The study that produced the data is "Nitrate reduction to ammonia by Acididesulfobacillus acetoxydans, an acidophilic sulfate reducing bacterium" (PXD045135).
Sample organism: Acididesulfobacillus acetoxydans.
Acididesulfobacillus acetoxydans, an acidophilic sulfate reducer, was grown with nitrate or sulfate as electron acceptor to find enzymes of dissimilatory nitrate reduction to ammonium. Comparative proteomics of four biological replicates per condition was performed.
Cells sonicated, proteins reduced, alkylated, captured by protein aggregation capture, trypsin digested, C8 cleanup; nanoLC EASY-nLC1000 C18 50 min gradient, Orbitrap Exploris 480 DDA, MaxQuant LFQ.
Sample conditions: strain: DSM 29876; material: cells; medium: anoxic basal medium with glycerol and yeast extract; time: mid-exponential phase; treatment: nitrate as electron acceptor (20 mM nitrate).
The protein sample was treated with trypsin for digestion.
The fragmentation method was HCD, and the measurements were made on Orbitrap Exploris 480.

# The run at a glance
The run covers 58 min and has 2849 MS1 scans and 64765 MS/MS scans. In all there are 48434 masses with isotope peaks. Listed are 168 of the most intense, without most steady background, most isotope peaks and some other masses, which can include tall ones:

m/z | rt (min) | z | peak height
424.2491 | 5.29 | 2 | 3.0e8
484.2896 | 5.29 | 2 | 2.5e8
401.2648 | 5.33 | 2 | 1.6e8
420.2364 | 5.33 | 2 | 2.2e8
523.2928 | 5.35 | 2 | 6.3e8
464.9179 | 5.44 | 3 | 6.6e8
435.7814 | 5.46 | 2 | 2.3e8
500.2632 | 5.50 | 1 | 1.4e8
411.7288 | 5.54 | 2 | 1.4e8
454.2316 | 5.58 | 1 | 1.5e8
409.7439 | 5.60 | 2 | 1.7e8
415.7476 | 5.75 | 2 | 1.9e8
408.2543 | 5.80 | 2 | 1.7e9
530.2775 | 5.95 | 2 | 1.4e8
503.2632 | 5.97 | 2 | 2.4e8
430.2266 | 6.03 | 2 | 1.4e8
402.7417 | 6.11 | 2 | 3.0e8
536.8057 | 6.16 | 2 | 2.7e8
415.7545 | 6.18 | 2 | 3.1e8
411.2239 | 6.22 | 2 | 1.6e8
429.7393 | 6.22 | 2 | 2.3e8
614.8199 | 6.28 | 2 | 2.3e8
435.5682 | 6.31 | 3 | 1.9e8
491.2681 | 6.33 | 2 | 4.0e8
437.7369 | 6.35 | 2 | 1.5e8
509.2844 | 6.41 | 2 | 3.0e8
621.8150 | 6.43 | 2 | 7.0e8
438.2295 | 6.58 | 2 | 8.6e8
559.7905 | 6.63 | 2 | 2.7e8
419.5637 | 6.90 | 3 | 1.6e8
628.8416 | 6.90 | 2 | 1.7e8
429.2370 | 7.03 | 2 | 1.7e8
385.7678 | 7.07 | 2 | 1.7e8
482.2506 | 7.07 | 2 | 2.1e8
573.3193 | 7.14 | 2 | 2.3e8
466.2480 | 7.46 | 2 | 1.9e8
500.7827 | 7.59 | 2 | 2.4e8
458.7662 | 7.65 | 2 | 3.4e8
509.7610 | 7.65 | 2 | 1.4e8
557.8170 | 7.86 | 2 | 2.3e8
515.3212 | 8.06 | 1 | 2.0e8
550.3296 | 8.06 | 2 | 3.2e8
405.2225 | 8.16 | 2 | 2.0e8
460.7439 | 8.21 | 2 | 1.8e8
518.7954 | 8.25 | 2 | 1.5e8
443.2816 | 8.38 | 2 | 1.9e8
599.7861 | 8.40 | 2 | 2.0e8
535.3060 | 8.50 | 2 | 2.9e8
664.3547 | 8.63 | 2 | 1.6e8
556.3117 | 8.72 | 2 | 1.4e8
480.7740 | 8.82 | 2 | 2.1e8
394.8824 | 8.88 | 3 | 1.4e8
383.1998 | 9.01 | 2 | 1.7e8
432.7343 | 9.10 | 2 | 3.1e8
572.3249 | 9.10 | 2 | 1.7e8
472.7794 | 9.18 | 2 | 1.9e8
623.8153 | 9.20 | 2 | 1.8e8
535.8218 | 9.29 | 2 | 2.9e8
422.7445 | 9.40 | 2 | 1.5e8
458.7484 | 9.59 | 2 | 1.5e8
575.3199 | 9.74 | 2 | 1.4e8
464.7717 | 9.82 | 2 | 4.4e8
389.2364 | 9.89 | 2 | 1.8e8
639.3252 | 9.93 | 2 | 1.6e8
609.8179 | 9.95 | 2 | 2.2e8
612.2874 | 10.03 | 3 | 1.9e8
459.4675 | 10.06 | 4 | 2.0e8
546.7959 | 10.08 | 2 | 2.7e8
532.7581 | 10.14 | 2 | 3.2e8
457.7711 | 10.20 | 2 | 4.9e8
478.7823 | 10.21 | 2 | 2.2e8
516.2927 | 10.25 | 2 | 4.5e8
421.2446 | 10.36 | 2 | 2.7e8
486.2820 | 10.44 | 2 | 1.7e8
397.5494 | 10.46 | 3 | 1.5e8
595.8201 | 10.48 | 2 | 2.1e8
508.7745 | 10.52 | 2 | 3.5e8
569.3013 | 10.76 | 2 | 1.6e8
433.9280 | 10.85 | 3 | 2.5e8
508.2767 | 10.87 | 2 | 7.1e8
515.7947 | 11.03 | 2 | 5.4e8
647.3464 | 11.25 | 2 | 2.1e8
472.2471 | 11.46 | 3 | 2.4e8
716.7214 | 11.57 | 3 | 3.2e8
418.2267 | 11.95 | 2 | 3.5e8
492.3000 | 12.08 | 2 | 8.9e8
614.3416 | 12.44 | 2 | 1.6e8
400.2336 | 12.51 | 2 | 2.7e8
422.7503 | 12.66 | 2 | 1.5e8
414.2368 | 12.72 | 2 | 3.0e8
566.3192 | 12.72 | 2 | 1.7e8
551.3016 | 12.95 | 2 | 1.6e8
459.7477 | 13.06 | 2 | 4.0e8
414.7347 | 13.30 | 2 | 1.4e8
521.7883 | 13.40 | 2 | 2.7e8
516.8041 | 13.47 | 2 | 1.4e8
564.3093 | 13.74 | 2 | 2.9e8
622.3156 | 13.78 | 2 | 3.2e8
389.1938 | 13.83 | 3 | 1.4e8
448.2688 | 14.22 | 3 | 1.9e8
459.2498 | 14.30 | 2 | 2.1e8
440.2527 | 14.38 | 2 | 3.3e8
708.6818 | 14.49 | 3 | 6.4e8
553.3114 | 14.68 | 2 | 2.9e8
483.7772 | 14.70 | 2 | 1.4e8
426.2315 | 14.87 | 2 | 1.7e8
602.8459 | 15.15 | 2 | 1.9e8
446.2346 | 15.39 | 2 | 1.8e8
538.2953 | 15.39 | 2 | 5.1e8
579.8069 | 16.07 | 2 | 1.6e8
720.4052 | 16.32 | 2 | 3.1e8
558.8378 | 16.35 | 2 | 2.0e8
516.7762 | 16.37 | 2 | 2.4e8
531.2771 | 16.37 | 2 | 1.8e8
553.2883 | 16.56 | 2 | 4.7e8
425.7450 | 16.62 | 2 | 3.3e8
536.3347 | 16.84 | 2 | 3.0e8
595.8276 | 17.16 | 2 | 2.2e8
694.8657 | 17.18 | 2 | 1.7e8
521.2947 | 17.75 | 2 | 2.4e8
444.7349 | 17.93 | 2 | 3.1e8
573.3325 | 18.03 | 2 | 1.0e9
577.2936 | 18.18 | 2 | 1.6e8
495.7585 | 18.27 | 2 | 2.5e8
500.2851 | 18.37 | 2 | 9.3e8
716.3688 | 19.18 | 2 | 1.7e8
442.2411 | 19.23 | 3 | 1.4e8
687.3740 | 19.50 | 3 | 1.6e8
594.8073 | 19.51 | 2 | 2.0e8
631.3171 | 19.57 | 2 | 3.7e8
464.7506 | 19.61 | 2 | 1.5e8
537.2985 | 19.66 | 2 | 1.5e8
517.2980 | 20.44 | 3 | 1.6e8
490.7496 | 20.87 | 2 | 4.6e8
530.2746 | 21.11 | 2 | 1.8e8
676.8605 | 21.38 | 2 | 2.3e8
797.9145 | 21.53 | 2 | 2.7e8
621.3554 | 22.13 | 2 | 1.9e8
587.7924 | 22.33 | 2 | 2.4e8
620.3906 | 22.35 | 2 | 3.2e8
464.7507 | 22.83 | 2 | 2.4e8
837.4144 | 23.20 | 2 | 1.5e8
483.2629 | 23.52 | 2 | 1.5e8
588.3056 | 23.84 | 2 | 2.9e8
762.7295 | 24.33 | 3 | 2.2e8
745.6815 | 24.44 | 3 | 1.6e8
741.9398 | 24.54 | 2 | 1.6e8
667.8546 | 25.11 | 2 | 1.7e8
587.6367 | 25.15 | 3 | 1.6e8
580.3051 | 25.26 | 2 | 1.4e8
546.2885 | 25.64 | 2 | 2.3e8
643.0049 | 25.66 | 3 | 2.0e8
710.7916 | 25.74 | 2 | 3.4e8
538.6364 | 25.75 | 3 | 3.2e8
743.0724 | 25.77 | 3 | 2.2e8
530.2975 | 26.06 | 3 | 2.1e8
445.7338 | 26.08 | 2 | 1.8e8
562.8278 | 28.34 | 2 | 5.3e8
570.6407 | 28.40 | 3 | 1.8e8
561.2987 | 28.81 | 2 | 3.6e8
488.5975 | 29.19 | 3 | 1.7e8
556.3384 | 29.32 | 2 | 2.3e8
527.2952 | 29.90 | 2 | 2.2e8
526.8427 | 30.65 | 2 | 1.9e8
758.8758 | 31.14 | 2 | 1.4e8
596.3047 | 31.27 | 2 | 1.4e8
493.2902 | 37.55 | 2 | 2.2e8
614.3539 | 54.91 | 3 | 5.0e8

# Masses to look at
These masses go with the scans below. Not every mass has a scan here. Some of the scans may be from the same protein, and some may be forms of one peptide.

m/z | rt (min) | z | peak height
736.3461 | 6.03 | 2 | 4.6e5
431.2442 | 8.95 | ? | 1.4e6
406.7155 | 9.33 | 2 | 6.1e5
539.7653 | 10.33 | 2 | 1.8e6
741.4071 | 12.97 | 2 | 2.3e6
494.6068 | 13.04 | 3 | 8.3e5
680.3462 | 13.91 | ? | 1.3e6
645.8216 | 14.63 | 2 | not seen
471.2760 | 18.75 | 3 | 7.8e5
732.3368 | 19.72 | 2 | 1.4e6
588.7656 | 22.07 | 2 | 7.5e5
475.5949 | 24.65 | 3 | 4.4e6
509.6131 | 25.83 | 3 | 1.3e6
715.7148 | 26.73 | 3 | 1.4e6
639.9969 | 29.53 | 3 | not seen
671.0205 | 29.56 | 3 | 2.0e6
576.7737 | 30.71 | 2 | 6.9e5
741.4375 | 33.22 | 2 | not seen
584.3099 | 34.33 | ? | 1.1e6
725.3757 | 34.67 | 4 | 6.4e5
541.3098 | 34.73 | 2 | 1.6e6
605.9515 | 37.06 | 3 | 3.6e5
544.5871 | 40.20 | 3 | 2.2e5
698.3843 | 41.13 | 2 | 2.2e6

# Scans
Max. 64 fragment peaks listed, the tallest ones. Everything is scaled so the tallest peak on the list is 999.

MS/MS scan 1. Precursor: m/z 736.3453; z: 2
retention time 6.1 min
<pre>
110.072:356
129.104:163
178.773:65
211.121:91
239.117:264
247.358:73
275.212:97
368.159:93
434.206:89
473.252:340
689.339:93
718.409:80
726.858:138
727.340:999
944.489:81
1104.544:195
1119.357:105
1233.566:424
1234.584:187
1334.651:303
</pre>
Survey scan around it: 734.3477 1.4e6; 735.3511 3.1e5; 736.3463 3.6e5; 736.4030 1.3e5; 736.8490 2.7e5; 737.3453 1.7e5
First choice: HTESGSAITDSPNR
Est. probability: 60%
Peaks accounted for:
| m/z | ion |
|---|---|
| 110.072 | imm(H) |
| 211.121 | a2 |
| 239.117 | b2 |
| 368.159 | b3 |
| 473.252 | y4 |
| 689.339 | y6 |
| 727.340 | precursor-H2O^2 |
| 1104.544 | y11 |
| 1233.566 | y12 |
| 1334.651 | y13 |

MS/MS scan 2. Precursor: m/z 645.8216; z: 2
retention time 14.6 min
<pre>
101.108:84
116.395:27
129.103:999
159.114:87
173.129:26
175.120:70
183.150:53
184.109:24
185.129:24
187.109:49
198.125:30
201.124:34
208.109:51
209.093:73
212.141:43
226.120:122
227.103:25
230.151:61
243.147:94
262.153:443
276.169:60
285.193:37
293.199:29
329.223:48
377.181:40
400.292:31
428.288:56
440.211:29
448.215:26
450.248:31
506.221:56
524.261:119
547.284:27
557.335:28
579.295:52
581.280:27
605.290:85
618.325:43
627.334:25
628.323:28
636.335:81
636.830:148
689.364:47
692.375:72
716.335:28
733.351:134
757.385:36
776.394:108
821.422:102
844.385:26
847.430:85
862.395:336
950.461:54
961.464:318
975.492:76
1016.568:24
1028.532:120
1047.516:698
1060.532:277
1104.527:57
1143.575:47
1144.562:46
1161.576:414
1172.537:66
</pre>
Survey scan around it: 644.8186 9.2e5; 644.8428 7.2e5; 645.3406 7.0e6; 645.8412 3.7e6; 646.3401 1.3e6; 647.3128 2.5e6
First choice: SVEGAASAAVGDTR
Est. probability: 90%
Peaks accounted for:
| m/z | ion |
|---|---|
| 159.114 | a2 |
| 175.120 | y1 |
| 187.109 | b2 |
| 276.169 | y2 |
| 448.215 | y4 |
| 547.284 | y5 |
| 618.325 | y6 |
| 689.364 | y7 |
| 776.394 | y8 |
| 847.430 | y9 |
| 975.492 | y11 |
| 1104.527 | y12 |
Probable second peptide in the scan: KTVVEQVEDSR/2 at m/z 645.34, with b2 230.151, y2 262.153, b3 329.223, y3 377.181, b4 428.288, y4 506.221, b5 557.335, y5 605.290, y6 733.351, y7 862.395, y8 961.464, b9 1028.532, y9 1060.532, y10 1161.576

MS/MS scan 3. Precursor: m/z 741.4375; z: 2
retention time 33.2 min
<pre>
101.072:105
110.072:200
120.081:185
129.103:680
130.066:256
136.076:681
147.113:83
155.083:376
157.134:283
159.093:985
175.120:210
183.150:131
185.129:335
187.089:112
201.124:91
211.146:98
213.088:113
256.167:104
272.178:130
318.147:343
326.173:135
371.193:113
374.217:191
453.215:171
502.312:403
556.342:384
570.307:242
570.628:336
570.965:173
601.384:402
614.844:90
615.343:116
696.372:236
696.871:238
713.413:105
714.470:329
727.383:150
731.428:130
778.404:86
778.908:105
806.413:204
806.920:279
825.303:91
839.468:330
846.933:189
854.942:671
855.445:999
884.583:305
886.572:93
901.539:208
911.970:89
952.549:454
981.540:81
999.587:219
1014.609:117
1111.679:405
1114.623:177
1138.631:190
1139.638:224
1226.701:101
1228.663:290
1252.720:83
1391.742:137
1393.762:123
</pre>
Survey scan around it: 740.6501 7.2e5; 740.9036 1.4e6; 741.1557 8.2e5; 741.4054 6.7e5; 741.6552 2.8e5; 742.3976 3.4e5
First choice: ALADPLGIEVVGVTK
Est. probability: 99%
Peaks accounted for:
| m/z | ion |
|---|---|
| 129.103 | y1-H2O |
| 147.113 | y1 |
| 157.134 | a2 |
| 185.129 | b2 |
| 256.167 | b3 |
| 371.193 | b4 |
| 556.342 | y11^2 |
| 731.428 | y7 |
| 901.539 | y9 |
| 1111.679 | y11 |
| 1226.701 | y12 |
Probable second peptide in the scan: IKGTNPDLIWLPGYYNDDGLIVKQAR/4 at m/z 740.65, with y1 175.120, y3 374.217, y4 502.312, y5 601.384, b8 839.468, b9 952.549, y10 1114.623, b10 1138.631, y11 1228.663, y12 1391.742

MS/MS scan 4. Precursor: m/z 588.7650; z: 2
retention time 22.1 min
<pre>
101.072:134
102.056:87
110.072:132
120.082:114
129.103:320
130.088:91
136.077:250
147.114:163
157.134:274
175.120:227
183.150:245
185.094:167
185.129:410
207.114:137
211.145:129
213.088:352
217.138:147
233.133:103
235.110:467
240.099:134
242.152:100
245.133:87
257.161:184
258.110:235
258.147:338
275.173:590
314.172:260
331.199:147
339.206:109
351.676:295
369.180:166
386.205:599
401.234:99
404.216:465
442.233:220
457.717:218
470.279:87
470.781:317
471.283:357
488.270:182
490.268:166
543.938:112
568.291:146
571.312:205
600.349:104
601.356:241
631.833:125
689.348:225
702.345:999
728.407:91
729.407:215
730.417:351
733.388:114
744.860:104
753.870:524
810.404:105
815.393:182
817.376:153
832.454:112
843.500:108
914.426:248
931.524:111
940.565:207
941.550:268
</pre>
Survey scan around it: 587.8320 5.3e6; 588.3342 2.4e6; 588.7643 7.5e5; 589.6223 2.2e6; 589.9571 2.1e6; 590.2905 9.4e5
First choice: DFPDPDISDR
Est. probability: 99%
Peaks accounted for:
| m/z | ion |
|---|---|
| 120.082 | imm(F) |
| 175.120 | y1 |
| 235.110 | a2 |
| 351.676 | y6^2 |
| 457.717 | y8^2 |
| 490.268 | y4 |
| 702.345 | y6 |
| 817.376 | y7 |
| 914.426 | y8 |

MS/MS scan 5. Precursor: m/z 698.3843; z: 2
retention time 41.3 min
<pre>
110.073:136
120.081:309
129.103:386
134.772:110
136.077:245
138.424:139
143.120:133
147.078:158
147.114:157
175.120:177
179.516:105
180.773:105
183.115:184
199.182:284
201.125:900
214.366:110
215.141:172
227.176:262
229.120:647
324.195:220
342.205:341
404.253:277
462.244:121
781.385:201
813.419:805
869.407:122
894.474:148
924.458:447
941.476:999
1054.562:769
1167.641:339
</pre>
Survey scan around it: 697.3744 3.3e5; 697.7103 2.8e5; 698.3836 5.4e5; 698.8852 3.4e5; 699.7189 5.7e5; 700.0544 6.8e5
First choice: EVLLQDFFTGVK
Est. probability: 99%
Peaks accounted for:
| m/z | ion |
|---|---|
| 120.081 | imm(F) |
| 129.103 | y1-H2O |
| 147.114 | y1 |
| 199.182 | int. LL-CO |
| 201.125 | a2 |
| 227.176 | int. LL |
| 229.120 | b2 |
| 324.195 | b3-H2O |
| 342.205 | b3 |
| 404.253 | y4 |
| 813.419 | y7 |
| 924.458 | y8-NH3 |
| 941.476 | y8 |
| 1054.562 | y9 |
| 1167.641 | y10 |

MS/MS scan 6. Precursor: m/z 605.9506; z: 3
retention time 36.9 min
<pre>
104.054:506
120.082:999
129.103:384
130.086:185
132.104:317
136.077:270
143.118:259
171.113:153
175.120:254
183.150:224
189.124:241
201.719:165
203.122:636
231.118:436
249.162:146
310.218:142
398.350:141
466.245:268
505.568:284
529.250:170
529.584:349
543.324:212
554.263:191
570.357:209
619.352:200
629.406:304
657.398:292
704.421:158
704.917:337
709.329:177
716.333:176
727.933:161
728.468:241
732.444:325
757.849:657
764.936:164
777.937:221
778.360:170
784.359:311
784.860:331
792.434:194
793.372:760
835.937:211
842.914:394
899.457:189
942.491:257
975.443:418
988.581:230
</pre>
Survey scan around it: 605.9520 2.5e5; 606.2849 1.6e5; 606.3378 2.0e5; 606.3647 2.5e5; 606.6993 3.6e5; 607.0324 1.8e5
First choice: unassigned

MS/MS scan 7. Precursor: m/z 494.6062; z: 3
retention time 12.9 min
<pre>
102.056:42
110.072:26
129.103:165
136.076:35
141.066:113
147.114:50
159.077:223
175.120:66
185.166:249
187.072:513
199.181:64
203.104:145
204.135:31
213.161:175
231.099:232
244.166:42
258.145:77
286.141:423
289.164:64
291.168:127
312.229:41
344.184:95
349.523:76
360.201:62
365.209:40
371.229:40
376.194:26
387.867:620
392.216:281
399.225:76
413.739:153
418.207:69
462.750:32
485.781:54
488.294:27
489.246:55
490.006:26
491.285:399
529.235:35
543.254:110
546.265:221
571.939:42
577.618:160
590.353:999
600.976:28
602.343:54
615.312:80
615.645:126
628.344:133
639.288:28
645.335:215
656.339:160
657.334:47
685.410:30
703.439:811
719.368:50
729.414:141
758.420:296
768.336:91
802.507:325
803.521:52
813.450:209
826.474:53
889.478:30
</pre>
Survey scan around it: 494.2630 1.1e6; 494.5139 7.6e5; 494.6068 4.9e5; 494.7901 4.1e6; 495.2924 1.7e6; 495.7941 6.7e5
First choice: AREEGIPPATLAEK
Est. probability: 90%
Peaks accounted for:
| m/z | ion |
|---|---|
| 102.056 | imm(E) |
| 129.103 | y1-H2O |
| 147.114 | y1 |
| 258.145 | y2-H2O |
| 365.209 | y7^2 |
| 413.739 | y8^2 |
| 543.254 | b5 |
| 628.344 | a6 |
| 656.339 | b6 |
| 729.414 | y7 |
| 826.474 | y8 |
Probable second peptide in the scan: GEVIVVTSGK/2 at m/z 494.79, with b2 187.072, y2 204.135, b3 286.141, y3 291.168, y4 392.216, b4 399.225, y5 491.285, y6 590.353, y7 703.439, y8 802.507

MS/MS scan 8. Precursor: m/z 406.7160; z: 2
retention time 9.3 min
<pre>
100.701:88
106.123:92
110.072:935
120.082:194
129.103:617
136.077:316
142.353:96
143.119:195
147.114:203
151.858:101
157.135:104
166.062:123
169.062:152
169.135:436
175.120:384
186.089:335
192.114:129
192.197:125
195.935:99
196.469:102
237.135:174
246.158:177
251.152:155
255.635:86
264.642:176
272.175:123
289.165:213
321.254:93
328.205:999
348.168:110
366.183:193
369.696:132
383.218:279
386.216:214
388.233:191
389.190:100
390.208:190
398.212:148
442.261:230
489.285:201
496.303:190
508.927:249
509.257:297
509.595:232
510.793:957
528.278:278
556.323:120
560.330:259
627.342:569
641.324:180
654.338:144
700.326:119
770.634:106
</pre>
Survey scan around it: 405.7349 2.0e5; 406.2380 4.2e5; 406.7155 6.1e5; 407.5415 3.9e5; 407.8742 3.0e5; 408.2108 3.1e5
First choice: GQMLHAR
Est. probability: 98%
Peaks accounted for:
| m/z | ion |
|---|---|
| 110.072 | imm(H) |
| 169.062 | b2-NH3 |
| 175.120 | y1 |
| 186.089 | b2 |
| 246.158 | y2 |
| 369.696 | y6-NH3^2 |
| 383.218 | y3 |
| 496.303 | y4 |
| 627.342 | y5 |

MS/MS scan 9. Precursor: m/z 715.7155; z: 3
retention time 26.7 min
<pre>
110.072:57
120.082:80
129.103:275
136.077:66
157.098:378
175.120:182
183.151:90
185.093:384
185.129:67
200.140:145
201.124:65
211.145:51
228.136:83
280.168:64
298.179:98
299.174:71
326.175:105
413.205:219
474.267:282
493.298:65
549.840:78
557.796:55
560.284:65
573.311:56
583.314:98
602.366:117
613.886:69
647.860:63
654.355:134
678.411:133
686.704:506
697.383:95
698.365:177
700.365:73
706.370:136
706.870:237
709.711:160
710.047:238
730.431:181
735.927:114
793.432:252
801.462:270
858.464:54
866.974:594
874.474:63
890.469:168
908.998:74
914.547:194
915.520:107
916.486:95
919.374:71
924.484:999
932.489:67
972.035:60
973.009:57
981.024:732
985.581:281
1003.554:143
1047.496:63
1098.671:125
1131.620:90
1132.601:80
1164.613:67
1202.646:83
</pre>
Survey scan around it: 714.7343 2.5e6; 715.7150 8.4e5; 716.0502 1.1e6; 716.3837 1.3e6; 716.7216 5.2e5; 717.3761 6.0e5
First choice: SPLDFDDEKLALAQKGLER
Est. probability: 99%
Peaks accounted for:
| m/z | ion |
|---|---|
| 120.082 | imm(F) |
| 157.098 | a2 |
| 175.120 | y1 |
| 183.151 | int. PL-CO |
| 185.093 | b2 |
| 185.129 | int. LA |
| 211.145 | int. PL |
| 280.168 | b3-H2O |
| 298.179 | b3 |
| 326.175 | int. PLD |
| 413.205 | b4 |
| 474.267 | y4 |
| 493.298 | y9^2 |
| 549.840 | y10^2 |
| 560.284 | b5 |
| 602.366 | y5 |
| 613.886 | y11^2 |
| 654.355 | y17^3 |
| 678.411 | y12^2 |
| 686.704 | y18^3 |
| 709.711 | precursor-H2O^3 |
| 710.047 | precursor-NH3^3 |
| 730.431 | y6 |
| 735.927 | y13^2 |
| 793.432 | y14^2 |
| 801.462 | y7 |
| 858.464 | y15-NH3^2 |
| 866.974 | y15^2 |
| 914.547 | y8 |
| 919.374 | b8 |
| 924.484 | y16^2 |
| 972.035 | y17-H2O^2 |
| 981.024 | y17^2 |
| 985.581 | y9 |
| 1098.671 | y10 |
Probable second peptide in the scan: NLAQISDEGTLLR/2 at m/z 715.39, with b2 228.136, b3 299.174, y8 890.469, y9 1003.554, y11 1202.646

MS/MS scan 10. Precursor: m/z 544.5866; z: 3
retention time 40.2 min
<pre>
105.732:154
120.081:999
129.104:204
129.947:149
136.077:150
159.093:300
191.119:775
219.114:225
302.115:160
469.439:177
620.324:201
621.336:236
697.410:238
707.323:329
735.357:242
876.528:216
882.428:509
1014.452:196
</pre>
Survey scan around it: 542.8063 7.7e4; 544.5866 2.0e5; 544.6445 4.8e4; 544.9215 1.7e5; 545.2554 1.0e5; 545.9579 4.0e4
First choice: AFVDWMFDAMDRK
Est. probability: 90%
Peaks accounted for:
| m/z | ion |
|---|---|
| 120.081 | imm(F) |
| 129.104 | y1-H2O |
| 159.093 | imm(W) |
| 191.119 | a2 |
| 219.114 | b2 |
| 302.115 | int. DW |
| 620.324 | y5 |
| 707.323 | y11^2 |
| 735.357 | y6 |
| 882.428 | y7 |

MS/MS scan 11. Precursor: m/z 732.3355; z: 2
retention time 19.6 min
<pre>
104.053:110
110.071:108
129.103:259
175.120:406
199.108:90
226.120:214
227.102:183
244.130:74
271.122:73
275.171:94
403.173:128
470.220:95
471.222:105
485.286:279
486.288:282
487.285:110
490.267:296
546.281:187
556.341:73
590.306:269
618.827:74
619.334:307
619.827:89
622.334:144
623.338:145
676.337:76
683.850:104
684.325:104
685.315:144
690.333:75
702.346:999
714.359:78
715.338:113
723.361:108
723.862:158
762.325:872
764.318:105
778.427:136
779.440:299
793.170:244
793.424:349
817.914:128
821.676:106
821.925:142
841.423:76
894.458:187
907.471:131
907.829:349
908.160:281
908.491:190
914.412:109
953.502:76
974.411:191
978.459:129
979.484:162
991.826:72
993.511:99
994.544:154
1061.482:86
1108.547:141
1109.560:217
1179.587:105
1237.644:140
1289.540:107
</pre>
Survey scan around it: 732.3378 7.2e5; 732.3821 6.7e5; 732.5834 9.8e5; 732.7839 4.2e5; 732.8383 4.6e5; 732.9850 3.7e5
Against scan 4, the neutral mass is about 287.14 Da heavier. The peaks in common include scan 4's y1, y4, y6 and y8.
First choice: MRDFPDPDISDR
Est. probability: 75%
Peaks accounted for:
| m/z | ion |
|---|---|
| 104.053 | imm(M) |
| 175.120 | y1 |
| 271.122 | b2-NH3 |
| 403.173 | b3 |
| 490.267 | y4 |
| 684.325 | y6-H2O |
| 685.315 | y6-NH3 |
| 702.346 | y6 |
| 762.325 | b6 |
| 914.412 | y8 |
| 974.411 | b8 |
| 1061.482 | y9 |
| 1289.540 | b11 |

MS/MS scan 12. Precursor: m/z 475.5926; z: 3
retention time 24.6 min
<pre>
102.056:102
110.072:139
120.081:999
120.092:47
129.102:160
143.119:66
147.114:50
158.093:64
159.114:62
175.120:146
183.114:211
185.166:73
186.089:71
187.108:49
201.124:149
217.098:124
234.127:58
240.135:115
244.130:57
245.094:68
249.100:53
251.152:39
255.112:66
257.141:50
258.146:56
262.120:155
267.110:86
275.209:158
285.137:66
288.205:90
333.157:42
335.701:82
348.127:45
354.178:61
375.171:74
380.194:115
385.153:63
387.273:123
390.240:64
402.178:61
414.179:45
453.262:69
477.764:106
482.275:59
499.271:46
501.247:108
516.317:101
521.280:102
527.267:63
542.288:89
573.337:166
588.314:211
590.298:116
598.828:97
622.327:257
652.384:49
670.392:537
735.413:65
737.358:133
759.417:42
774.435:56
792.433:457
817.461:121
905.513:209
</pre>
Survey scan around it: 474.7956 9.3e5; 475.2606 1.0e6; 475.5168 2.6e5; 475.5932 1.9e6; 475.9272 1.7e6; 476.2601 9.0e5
First choice: EVLEHFPGEVLR
Est. probability: 99%
Peaks accounted for:
| m/z | ion |
|---|---|
| 102.056 | a1 |
| 110.072 | imm(H) |
| 120.081 | imm(F) |
| 158.093 | y1-NH3 |
| 175.120 | y1 |
| 201.124 | a2 |
| 249.100 | int. EH-H2O |
| 257.141 | int. HF-CO |
| 267.110 | int. EH |
| 285.137 | int. HF |
| 288.205 | y2 |
| 335.701 | y6^2 |
| 380.194 | int. LEH |
| 387.273 | y3 |
| 414.179 | int. EHF |
| 477.764 | y8^2 |
| 516.317 | y4 |
| 527.267 | int. LEHF |
| 542.288 | y9^2 |
| 573.337 | y5 |
| 590.298 | b5-H2O |
| 598.828 | y10^2 |
| 652.384 | y6-H2O |
| 670.392 | y6 |
| 817.461 | y7 |

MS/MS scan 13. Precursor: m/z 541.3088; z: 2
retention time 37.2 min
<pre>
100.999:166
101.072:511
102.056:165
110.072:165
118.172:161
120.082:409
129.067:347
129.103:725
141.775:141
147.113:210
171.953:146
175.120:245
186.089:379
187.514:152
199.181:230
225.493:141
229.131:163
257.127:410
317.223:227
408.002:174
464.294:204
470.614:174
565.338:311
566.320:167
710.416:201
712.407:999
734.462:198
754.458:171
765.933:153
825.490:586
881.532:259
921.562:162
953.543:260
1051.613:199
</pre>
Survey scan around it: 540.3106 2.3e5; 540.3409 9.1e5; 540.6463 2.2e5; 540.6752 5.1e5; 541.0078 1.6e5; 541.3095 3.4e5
First choice: GAGAIFTFGLK
Est. probability: 99%
Peaks accounted for:
| m/z | ion |
|---|---|
| 101.072 | a2 |
| 120.082 | imm(F) |
| 129.067 | b2 |
| 129.103 | y1-H2O |
| 147.113 | y1 |
| 186.089 | b3 |
| 229.131 | a4 |
| 257.127 | b4 |
| 317.223 | y3 |
| 464.294 | y4 |
| 565.338 | y5 |
| 712.407 | y6 |
| 825.490 | y7 |
| 953.543 | y9 |

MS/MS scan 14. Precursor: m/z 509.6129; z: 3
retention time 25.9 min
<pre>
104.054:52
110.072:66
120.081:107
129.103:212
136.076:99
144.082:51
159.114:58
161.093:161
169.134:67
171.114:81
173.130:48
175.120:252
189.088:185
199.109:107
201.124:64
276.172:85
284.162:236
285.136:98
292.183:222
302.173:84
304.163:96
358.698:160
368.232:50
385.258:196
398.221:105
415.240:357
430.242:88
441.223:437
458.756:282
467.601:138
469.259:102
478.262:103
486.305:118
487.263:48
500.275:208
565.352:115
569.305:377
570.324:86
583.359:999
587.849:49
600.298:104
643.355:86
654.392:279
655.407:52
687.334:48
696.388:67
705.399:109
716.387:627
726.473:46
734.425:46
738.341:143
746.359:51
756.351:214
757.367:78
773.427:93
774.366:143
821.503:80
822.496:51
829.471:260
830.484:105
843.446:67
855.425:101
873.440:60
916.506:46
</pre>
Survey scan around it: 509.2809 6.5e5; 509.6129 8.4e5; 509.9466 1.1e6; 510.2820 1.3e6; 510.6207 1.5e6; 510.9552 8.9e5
First choice: FHLAMSSVAPTPLR
Est. probability: 99%
Peaks accounted for:
| m/z | ion |
|---|---|
| 104.054 | imm(M) |
| 110.072 | imm(H) |
| 120.081 | imm(F) |
| 175.120 | y1 |
| 285.136 | b2 |
| 292.183 | y5^2 |
| 368.232 | y3-NH3 |
| 385.258 | y3 |
| 398.221 | b3 |
| 469.259 | b4 |
| 486.305 | y4 |
| 565.352 | y5-H2O |
| 583.359 | y5 |
| 600.298 | b5 |
| 654.392 | y6 |
| 687.334 | b6 |
| 756.351 | b7-H2O |
| 774.366 | b7 |
| 855.425 | b8-H2O |
| 873.440 | b8 |

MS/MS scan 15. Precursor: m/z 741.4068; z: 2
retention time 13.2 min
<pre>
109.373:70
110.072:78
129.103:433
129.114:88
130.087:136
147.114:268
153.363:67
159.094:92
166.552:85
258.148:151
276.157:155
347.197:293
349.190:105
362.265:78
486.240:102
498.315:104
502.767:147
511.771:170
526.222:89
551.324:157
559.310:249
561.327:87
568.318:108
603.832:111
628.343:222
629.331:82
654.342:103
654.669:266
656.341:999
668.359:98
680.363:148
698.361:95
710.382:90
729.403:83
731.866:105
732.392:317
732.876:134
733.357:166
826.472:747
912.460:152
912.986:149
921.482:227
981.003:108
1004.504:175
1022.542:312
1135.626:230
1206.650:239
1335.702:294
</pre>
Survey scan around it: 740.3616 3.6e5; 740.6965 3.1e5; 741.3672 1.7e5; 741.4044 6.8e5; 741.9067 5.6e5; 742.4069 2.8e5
The same neutral mass as scan 7, at another charge and at about the same time. Shared peaks include that scan's b6, y1, y7 and y8.
First choice: AREEGIPPATLAEK
Est. probability: 99%
Peaks accounted for:
| m/z | ion |
|---|---|
| 129.103 | y1-H2O |
| 129.114 | imm(R) |
| 130.087 | y1-NH3 |
| 147.114 | y1 |
| 258.148 | y2-H2O |
| 276.157 | y2 |
| 347.197 | y3 |
| 486.240 | b4 |
| 502.767 | b10-H2O^2 |
| 511.771 | b10^2 |
| 526.222 | b5-NH3 |
| 551.324 | int. PPATLA |
| 559.310 | b11-H2O^2 |
| 561.327 | y5 |
| 568.318 | b11^2 |
| 603.832 | b12^2 |
| 628.343 | a6 |
| 656.341 | b6 |
| 668.359 | b13^2 |
| 729.403 | y7 |
| 732.392 | precursor-H2O^2 |
| 732.876 | precursor-NH3^2 |
| 826.472 | y8 |
| 921.482 | b9 |
| 1004.504 | b10-H2O |
| 1022.542 | b10 |
| 1135.626 | b11 |
| 1206.650 | b12 |
| 1335.702 | b13 |

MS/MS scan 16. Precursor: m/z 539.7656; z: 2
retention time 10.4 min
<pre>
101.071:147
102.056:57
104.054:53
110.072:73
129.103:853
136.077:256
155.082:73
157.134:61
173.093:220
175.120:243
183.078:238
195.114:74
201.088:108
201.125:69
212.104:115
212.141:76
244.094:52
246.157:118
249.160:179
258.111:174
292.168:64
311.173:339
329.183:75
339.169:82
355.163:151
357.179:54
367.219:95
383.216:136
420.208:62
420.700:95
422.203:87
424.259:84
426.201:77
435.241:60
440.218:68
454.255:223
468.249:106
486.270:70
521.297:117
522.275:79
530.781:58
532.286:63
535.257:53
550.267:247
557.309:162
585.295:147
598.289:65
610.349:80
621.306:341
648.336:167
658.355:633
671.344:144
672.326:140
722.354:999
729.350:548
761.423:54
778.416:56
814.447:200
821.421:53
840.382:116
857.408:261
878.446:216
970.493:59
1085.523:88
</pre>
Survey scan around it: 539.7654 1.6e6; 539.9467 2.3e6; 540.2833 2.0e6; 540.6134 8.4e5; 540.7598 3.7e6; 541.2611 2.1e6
First choice: EAGVTADM(+15.99)IR
Est. probability: 99%
Peaks accounted for:
| m/z | ion |
|---|---|
| 102.056 | a1 |
| 104.054 | imm(M) |
| 173.093 | a2 |
| 175.120 | y1 |
| 183.078 | b2-H2O |
| 201.088 | b2 |
| 258.111 | b3 |
| 329.183 | a4 |
| 339.169 | b4-H2O |
| 357.179 | b4 |
| 435.241 | y3 |
| 440.218 | b5-H2O |
| 486.270 | y4-CH4SO |
| 550.267 | y4 |
| 557.309 | y5-CH4SO |
| 621.306 | y5 |
| 658.355 | y6-CH4SO |
| 722.354 | y6 |
| 814.447 | y8-CH4SO |
| 821.421 | y7 |
| 878.446 | y8 |
Probable second peptide in the scan: LYKQDIQGSMAHAR/3 at m/z 539.95, with y2 246.157, y3 383.216, y4 454.255, y5 585.295, b5 648.336, y6 672.326, y7 729.350, b6 761.423, y8 857.408, y9 970.493, y10 1085.523

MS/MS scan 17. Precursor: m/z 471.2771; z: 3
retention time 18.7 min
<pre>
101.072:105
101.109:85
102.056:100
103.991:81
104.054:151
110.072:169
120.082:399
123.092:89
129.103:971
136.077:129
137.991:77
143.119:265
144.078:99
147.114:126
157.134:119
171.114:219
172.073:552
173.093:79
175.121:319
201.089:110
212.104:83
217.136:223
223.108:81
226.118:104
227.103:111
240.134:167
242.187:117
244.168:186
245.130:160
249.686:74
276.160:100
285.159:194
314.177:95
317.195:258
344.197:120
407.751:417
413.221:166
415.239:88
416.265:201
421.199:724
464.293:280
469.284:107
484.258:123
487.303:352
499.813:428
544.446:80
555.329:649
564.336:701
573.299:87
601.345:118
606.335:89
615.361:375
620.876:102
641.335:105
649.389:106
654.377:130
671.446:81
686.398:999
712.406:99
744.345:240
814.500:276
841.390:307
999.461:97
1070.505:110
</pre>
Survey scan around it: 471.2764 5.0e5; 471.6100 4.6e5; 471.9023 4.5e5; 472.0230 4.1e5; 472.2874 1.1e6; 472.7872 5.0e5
First choice: NGLEALKAQAVAAR
Est. probability: 99%
Peaks accounted for:
| m/z | ion |
|---|---|
| 101.072 | imm(Q) |
| 101.109 | imm(K) |
| 102.056 | imm(E) |
| 143.119 | int. GL-CO |
| 144.078 | a2 |
| 171.114 | int. GL |
| 172.073 | b2 |
| 173.093 | int. EA-CO |
| 175.121 | y1 |
| 201.089 | int. EA |
| 242.187 | int. LK |
| 285.159 | b3 |
| 317.195 | y3 |
| 407.751 | y8^2 |
| 416.265 | y4 |
| 464.293 | y9^2 |
| 487.303 | y5 |
| 499.813 | y10^2 |
| 555.329 | y11-H2O^2 |
| 564.336 | y11^2 |
| 615.361 | y6 |
| 620.876 | y12^2 |
| 649.389 | y13^2 |
| 686.398 | y7 |
| 814.500 | y8 |

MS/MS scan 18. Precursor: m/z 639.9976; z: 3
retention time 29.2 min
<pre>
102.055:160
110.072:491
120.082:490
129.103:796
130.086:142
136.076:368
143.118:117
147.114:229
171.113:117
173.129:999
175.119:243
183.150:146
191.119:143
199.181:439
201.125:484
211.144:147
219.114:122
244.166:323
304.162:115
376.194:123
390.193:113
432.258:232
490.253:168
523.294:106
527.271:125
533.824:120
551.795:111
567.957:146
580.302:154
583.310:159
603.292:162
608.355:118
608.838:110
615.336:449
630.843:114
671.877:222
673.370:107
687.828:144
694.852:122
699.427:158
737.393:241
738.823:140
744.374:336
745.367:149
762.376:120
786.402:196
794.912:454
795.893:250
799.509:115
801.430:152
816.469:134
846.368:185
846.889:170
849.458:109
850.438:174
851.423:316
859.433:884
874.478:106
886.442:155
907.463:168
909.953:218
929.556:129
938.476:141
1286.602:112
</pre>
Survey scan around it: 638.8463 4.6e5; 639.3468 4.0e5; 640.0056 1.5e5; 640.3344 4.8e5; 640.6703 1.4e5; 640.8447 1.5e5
First choice: SLEDMLAGARVEVDERK
Est. probability: 99%
Peaks accounted for:
| m/z | ion |
|---|---|
| 102.055 | imm(E) |
| 129.103 | y1-H2O |
| 130.086 | y1-NH3 |
| 147.114 | y1 |
| 173.129 | a2 |
| 201.125 | b2 |
| 432.258 | y3 |
| 615.336 | y11^2 |
| 671.877 | y12^2 |
| 737.393 | y13^2 |
| 786.402 | y14-NH3^2 |
| 794.912 | y14^2 |
| 850.438 | y15-H2O^2 |
| 859.433 | y15^2 |
| 886.442 | b16^2 |
| 907.463 | y16-NH3^2 |

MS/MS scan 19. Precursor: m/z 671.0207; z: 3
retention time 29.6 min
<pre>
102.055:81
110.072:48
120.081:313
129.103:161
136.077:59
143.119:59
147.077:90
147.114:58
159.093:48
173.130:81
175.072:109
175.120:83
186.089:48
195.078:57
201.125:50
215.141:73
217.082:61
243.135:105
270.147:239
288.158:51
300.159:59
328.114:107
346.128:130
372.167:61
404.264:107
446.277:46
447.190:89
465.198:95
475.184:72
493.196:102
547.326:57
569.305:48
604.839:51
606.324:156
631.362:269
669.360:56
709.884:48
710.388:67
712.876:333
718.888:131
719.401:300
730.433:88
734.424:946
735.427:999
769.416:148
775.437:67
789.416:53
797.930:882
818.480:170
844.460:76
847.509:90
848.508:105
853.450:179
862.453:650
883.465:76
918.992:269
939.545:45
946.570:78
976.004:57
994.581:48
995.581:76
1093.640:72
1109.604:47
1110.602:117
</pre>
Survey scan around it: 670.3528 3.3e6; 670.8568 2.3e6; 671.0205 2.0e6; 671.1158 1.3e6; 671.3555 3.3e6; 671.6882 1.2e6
First choice: SSLEGLSEDFKVLSDKTR
Est. probability: 99%
Peaks accounted for:
| m/z | ion |
|---|---|
| 102.055 | imm(E) |
| 120.081 | imm(F) |
| 147.077 | a2 |
| 173.130 | int. SL-CO |
| 175.072 | b2 |
| 175.120 | y1 |
| 201.125 | int. SL |
| 215.141 | int. LE-CO |
| 217.082 | int. SE |
| 243.135 | int. LE |
| 270.147 | b3-H2O |
| 288.158 | b3 |
| 300.159 | int. LEG |
| 404.264 | y3 |
| 547.326 | y9^2 |
| 604.839 | y10^2 |
| 606.324 | y5 |
| 669.360 | y11^2 |
| 712.876 | y12^2 |
| 719.401 | y6 |
| 769.416 | y13^2 |
| 789.416 | y14-NH3^2 |
| 797.930 | y14^2 |
| 818.480 | y7 |
| 853.450 | y15-H2O^2 |
| 862.453 | y15^2 |
| 918.992 | y16^2 |
| 946.570 | y8 |
| 1093.640 | y9 |
Probable second peptide in the scan: ETDFIPVVTYR/2 at m/z 670.35, with b3 346.128, b4 493.196, y6 734.424, y7 847.509, y8 994.581, y9 1109.604

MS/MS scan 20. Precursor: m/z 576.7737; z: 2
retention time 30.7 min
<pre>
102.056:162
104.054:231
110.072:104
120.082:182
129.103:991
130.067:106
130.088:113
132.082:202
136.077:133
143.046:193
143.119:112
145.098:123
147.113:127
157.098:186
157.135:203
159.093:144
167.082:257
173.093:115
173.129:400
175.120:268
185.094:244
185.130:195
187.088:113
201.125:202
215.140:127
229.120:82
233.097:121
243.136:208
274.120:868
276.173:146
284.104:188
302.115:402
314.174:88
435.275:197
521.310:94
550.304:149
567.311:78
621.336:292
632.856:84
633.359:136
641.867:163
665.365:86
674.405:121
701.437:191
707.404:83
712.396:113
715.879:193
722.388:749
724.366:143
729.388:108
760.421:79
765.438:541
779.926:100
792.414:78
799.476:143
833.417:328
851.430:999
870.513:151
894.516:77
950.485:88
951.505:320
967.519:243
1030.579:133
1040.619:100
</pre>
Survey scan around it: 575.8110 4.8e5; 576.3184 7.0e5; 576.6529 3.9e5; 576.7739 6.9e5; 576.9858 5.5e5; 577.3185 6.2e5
First choice: DWETADFIR
Est. probability: 99%
Peaks accounted for:
| m/z | ion |
|---|---|
| 102.056 | imm(E) |
| 120.082 | imm(F) |
| 159.093 | imm(W) |
| 175.120 | y1 |
| 274.120 | a2 |
| 284.104 | b2-H2O |
| 302.115 | b2 |
| 435.275 | y3 |
| 550.304 | y4 |
| 621.336 | y5 |
| 722.388 | y6 |
| 833.417 | y7-H2O |
| 851.430 | y7 |

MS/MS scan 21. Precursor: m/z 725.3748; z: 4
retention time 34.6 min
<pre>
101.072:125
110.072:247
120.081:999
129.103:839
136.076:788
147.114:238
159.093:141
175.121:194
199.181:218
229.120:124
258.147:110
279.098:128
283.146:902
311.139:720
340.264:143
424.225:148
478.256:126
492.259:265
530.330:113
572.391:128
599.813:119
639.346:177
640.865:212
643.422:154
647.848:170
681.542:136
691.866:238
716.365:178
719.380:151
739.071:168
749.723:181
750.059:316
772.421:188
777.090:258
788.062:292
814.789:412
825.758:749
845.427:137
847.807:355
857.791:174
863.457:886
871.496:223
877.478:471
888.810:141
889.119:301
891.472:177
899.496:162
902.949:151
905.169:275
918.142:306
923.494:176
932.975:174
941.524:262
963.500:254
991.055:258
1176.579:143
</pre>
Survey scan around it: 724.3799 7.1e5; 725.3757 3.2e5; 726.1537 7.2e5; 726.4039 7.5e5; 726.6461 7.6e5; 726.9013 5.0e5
First choice: FYLLDTHYRSPLDFDDEKLALAQK
Est. probability: 90%
Peaks accounted for:
| m/z | ion |
|---|---|
| 101.072 | imm(Q) |
| 110.072 | imm(H) |
| 120.081 | imm(F) |
| 129.103 | y1-H2O |
| 136.076 | imm(Y) |
| 147.114 | y1 |
| 229.120 | int. LD |
| 258.147 | y2-NH3 |
| 283.146 | a2 |
| 311.139 | b2 |
| 424.225 | b3 |
| 530.330 | y5 |
| 639.346 | y11^2 |
| 643.422 | y6 |
| 647.848 | y22^4 |
| 749.723 | y19^3 |
| 750.059 | y19^3 isotope |
| 788.062 | y20^3 |
| 825.758 | y21^3 |
| 845.427 | y15^2 |
| 863.457 | y22^3 |
| 918.142 | b23^3 |
| 923.494 | y16^2 |
| 1176.579 | b19-NH3^2 |

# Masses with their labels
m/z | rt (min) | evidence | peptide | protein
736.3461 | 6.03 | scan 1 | HTESGSAITDSPNR (uncertain) | Sporulation stage II protein D, amidase enhancer LytB N-terminal (A0A8S0WYU4), if the peptide is right
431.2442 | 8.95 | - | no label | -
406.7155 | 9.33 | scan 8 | GQMLHAR | RNA pseudouridylate synthase (A0A8S0WHQ4)
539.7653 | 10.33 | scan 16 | EAGVTADM(+15.99)IR | O-succinylhomoserine sulfhydrylase (A0A8S0VW37)
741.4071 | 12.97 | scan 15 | AREEGIPPATLAEK | cysS
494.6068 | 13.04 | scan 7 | AREEGIPPATLAEK | cysS
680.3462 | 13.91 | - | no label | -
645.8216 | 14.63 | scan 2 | SVEGAASAAVGDTR | Sporulation stage II protein D, amidase enhancer LytB N-terminal (A0A8S0WYU4)
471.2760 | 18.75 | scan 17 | NGLEALKAQAVAAR | Sporulation stage II protein D, amidase enhancer LytB N-terminal (A0A8S0WYU4)
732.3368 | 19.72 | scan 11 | MRDFPDPDISDR (uncertain) | Uncharacterized protein (A0A8S0Y244), if the peptide is right
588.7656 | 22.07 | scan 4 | DFPDPDISDR | Uncharacterized protein (A0A8S0Y244)
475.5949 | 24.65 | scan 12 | EVLEHFPGEVLR | cysS
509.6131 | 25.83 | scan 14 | FHLAMSSVAPTPLR | CO dehydrogenase flavoprotein C-terminal domain (A0A8S0WFD6)
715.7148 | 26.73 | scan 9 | SPLDFDDEKLALAQKGLER | cysS
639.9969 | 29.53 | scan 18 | SLEDMLAGARVEVDERK | cysS
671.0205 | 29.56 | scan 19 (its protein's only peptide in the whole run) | SSLEGLSEDFKVLSDKTR | HTH ArsR-type DNA-binding domain protein (A0A8S0WNY9) (rests on one peptide)
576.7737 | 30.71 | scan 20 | DWETADFIR | cysS
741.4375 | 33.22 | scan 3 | ALADPLGIEVVGVTK | Alanine racemase (A0A8S0X205)
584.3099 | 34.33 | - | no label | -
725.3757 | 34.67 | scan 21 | FYLLDTHYRSPLDFDDEKLALAQK | cysS
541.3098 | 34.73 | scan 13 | GAGAIFTFGLK | O-succinylhomoserine sulfhydrylase (A0A8S0VW37)
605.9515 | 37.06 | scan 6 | no label | -
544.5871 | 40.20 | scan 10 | AFVDWMFDAMDRK | Altronate oxidoreductase (A0A8S0VYP0)
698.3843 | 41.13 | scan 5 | EVLLQDFFTGVK | CO dehydrogenase flavoprotein C-terminal domain (A0A8S0WFD6)

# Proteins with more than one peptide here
- Scans 2 and 17: 2 peptides of Sporulation stage II protein D, amidase enhancer LytB N-terminal (DEACI_2348, A0A8S0WYU4). These scans cover residues 158-171 and 198-211 of its 435 residues. Scan 1 may belong here too.
- Scans 5 and 14: 2 peptides of CO dehydrogenase flavoprotein C-terminal domain (DEACI_1595, A0A8S0WFD6). These scans cover residues 146-157 and 209-222 of its 285 residues.
- Scans 7, 9, 12, 15, 18, 20 and 21: 6 peptides of Cysteine--tRNA ligase (cysS, A0A8S0WEF5). These scans cover residues 54-67, 134-150, 255-294 and 471-479 of its 503 residues.
- Scans 13 and 16: 2 peptides of O-succinylhomoserine sulfhydrylase (DEACI_1036, A0A8S0VW37). These scans cover residues 339-349 and 396-405 of its 429 residues.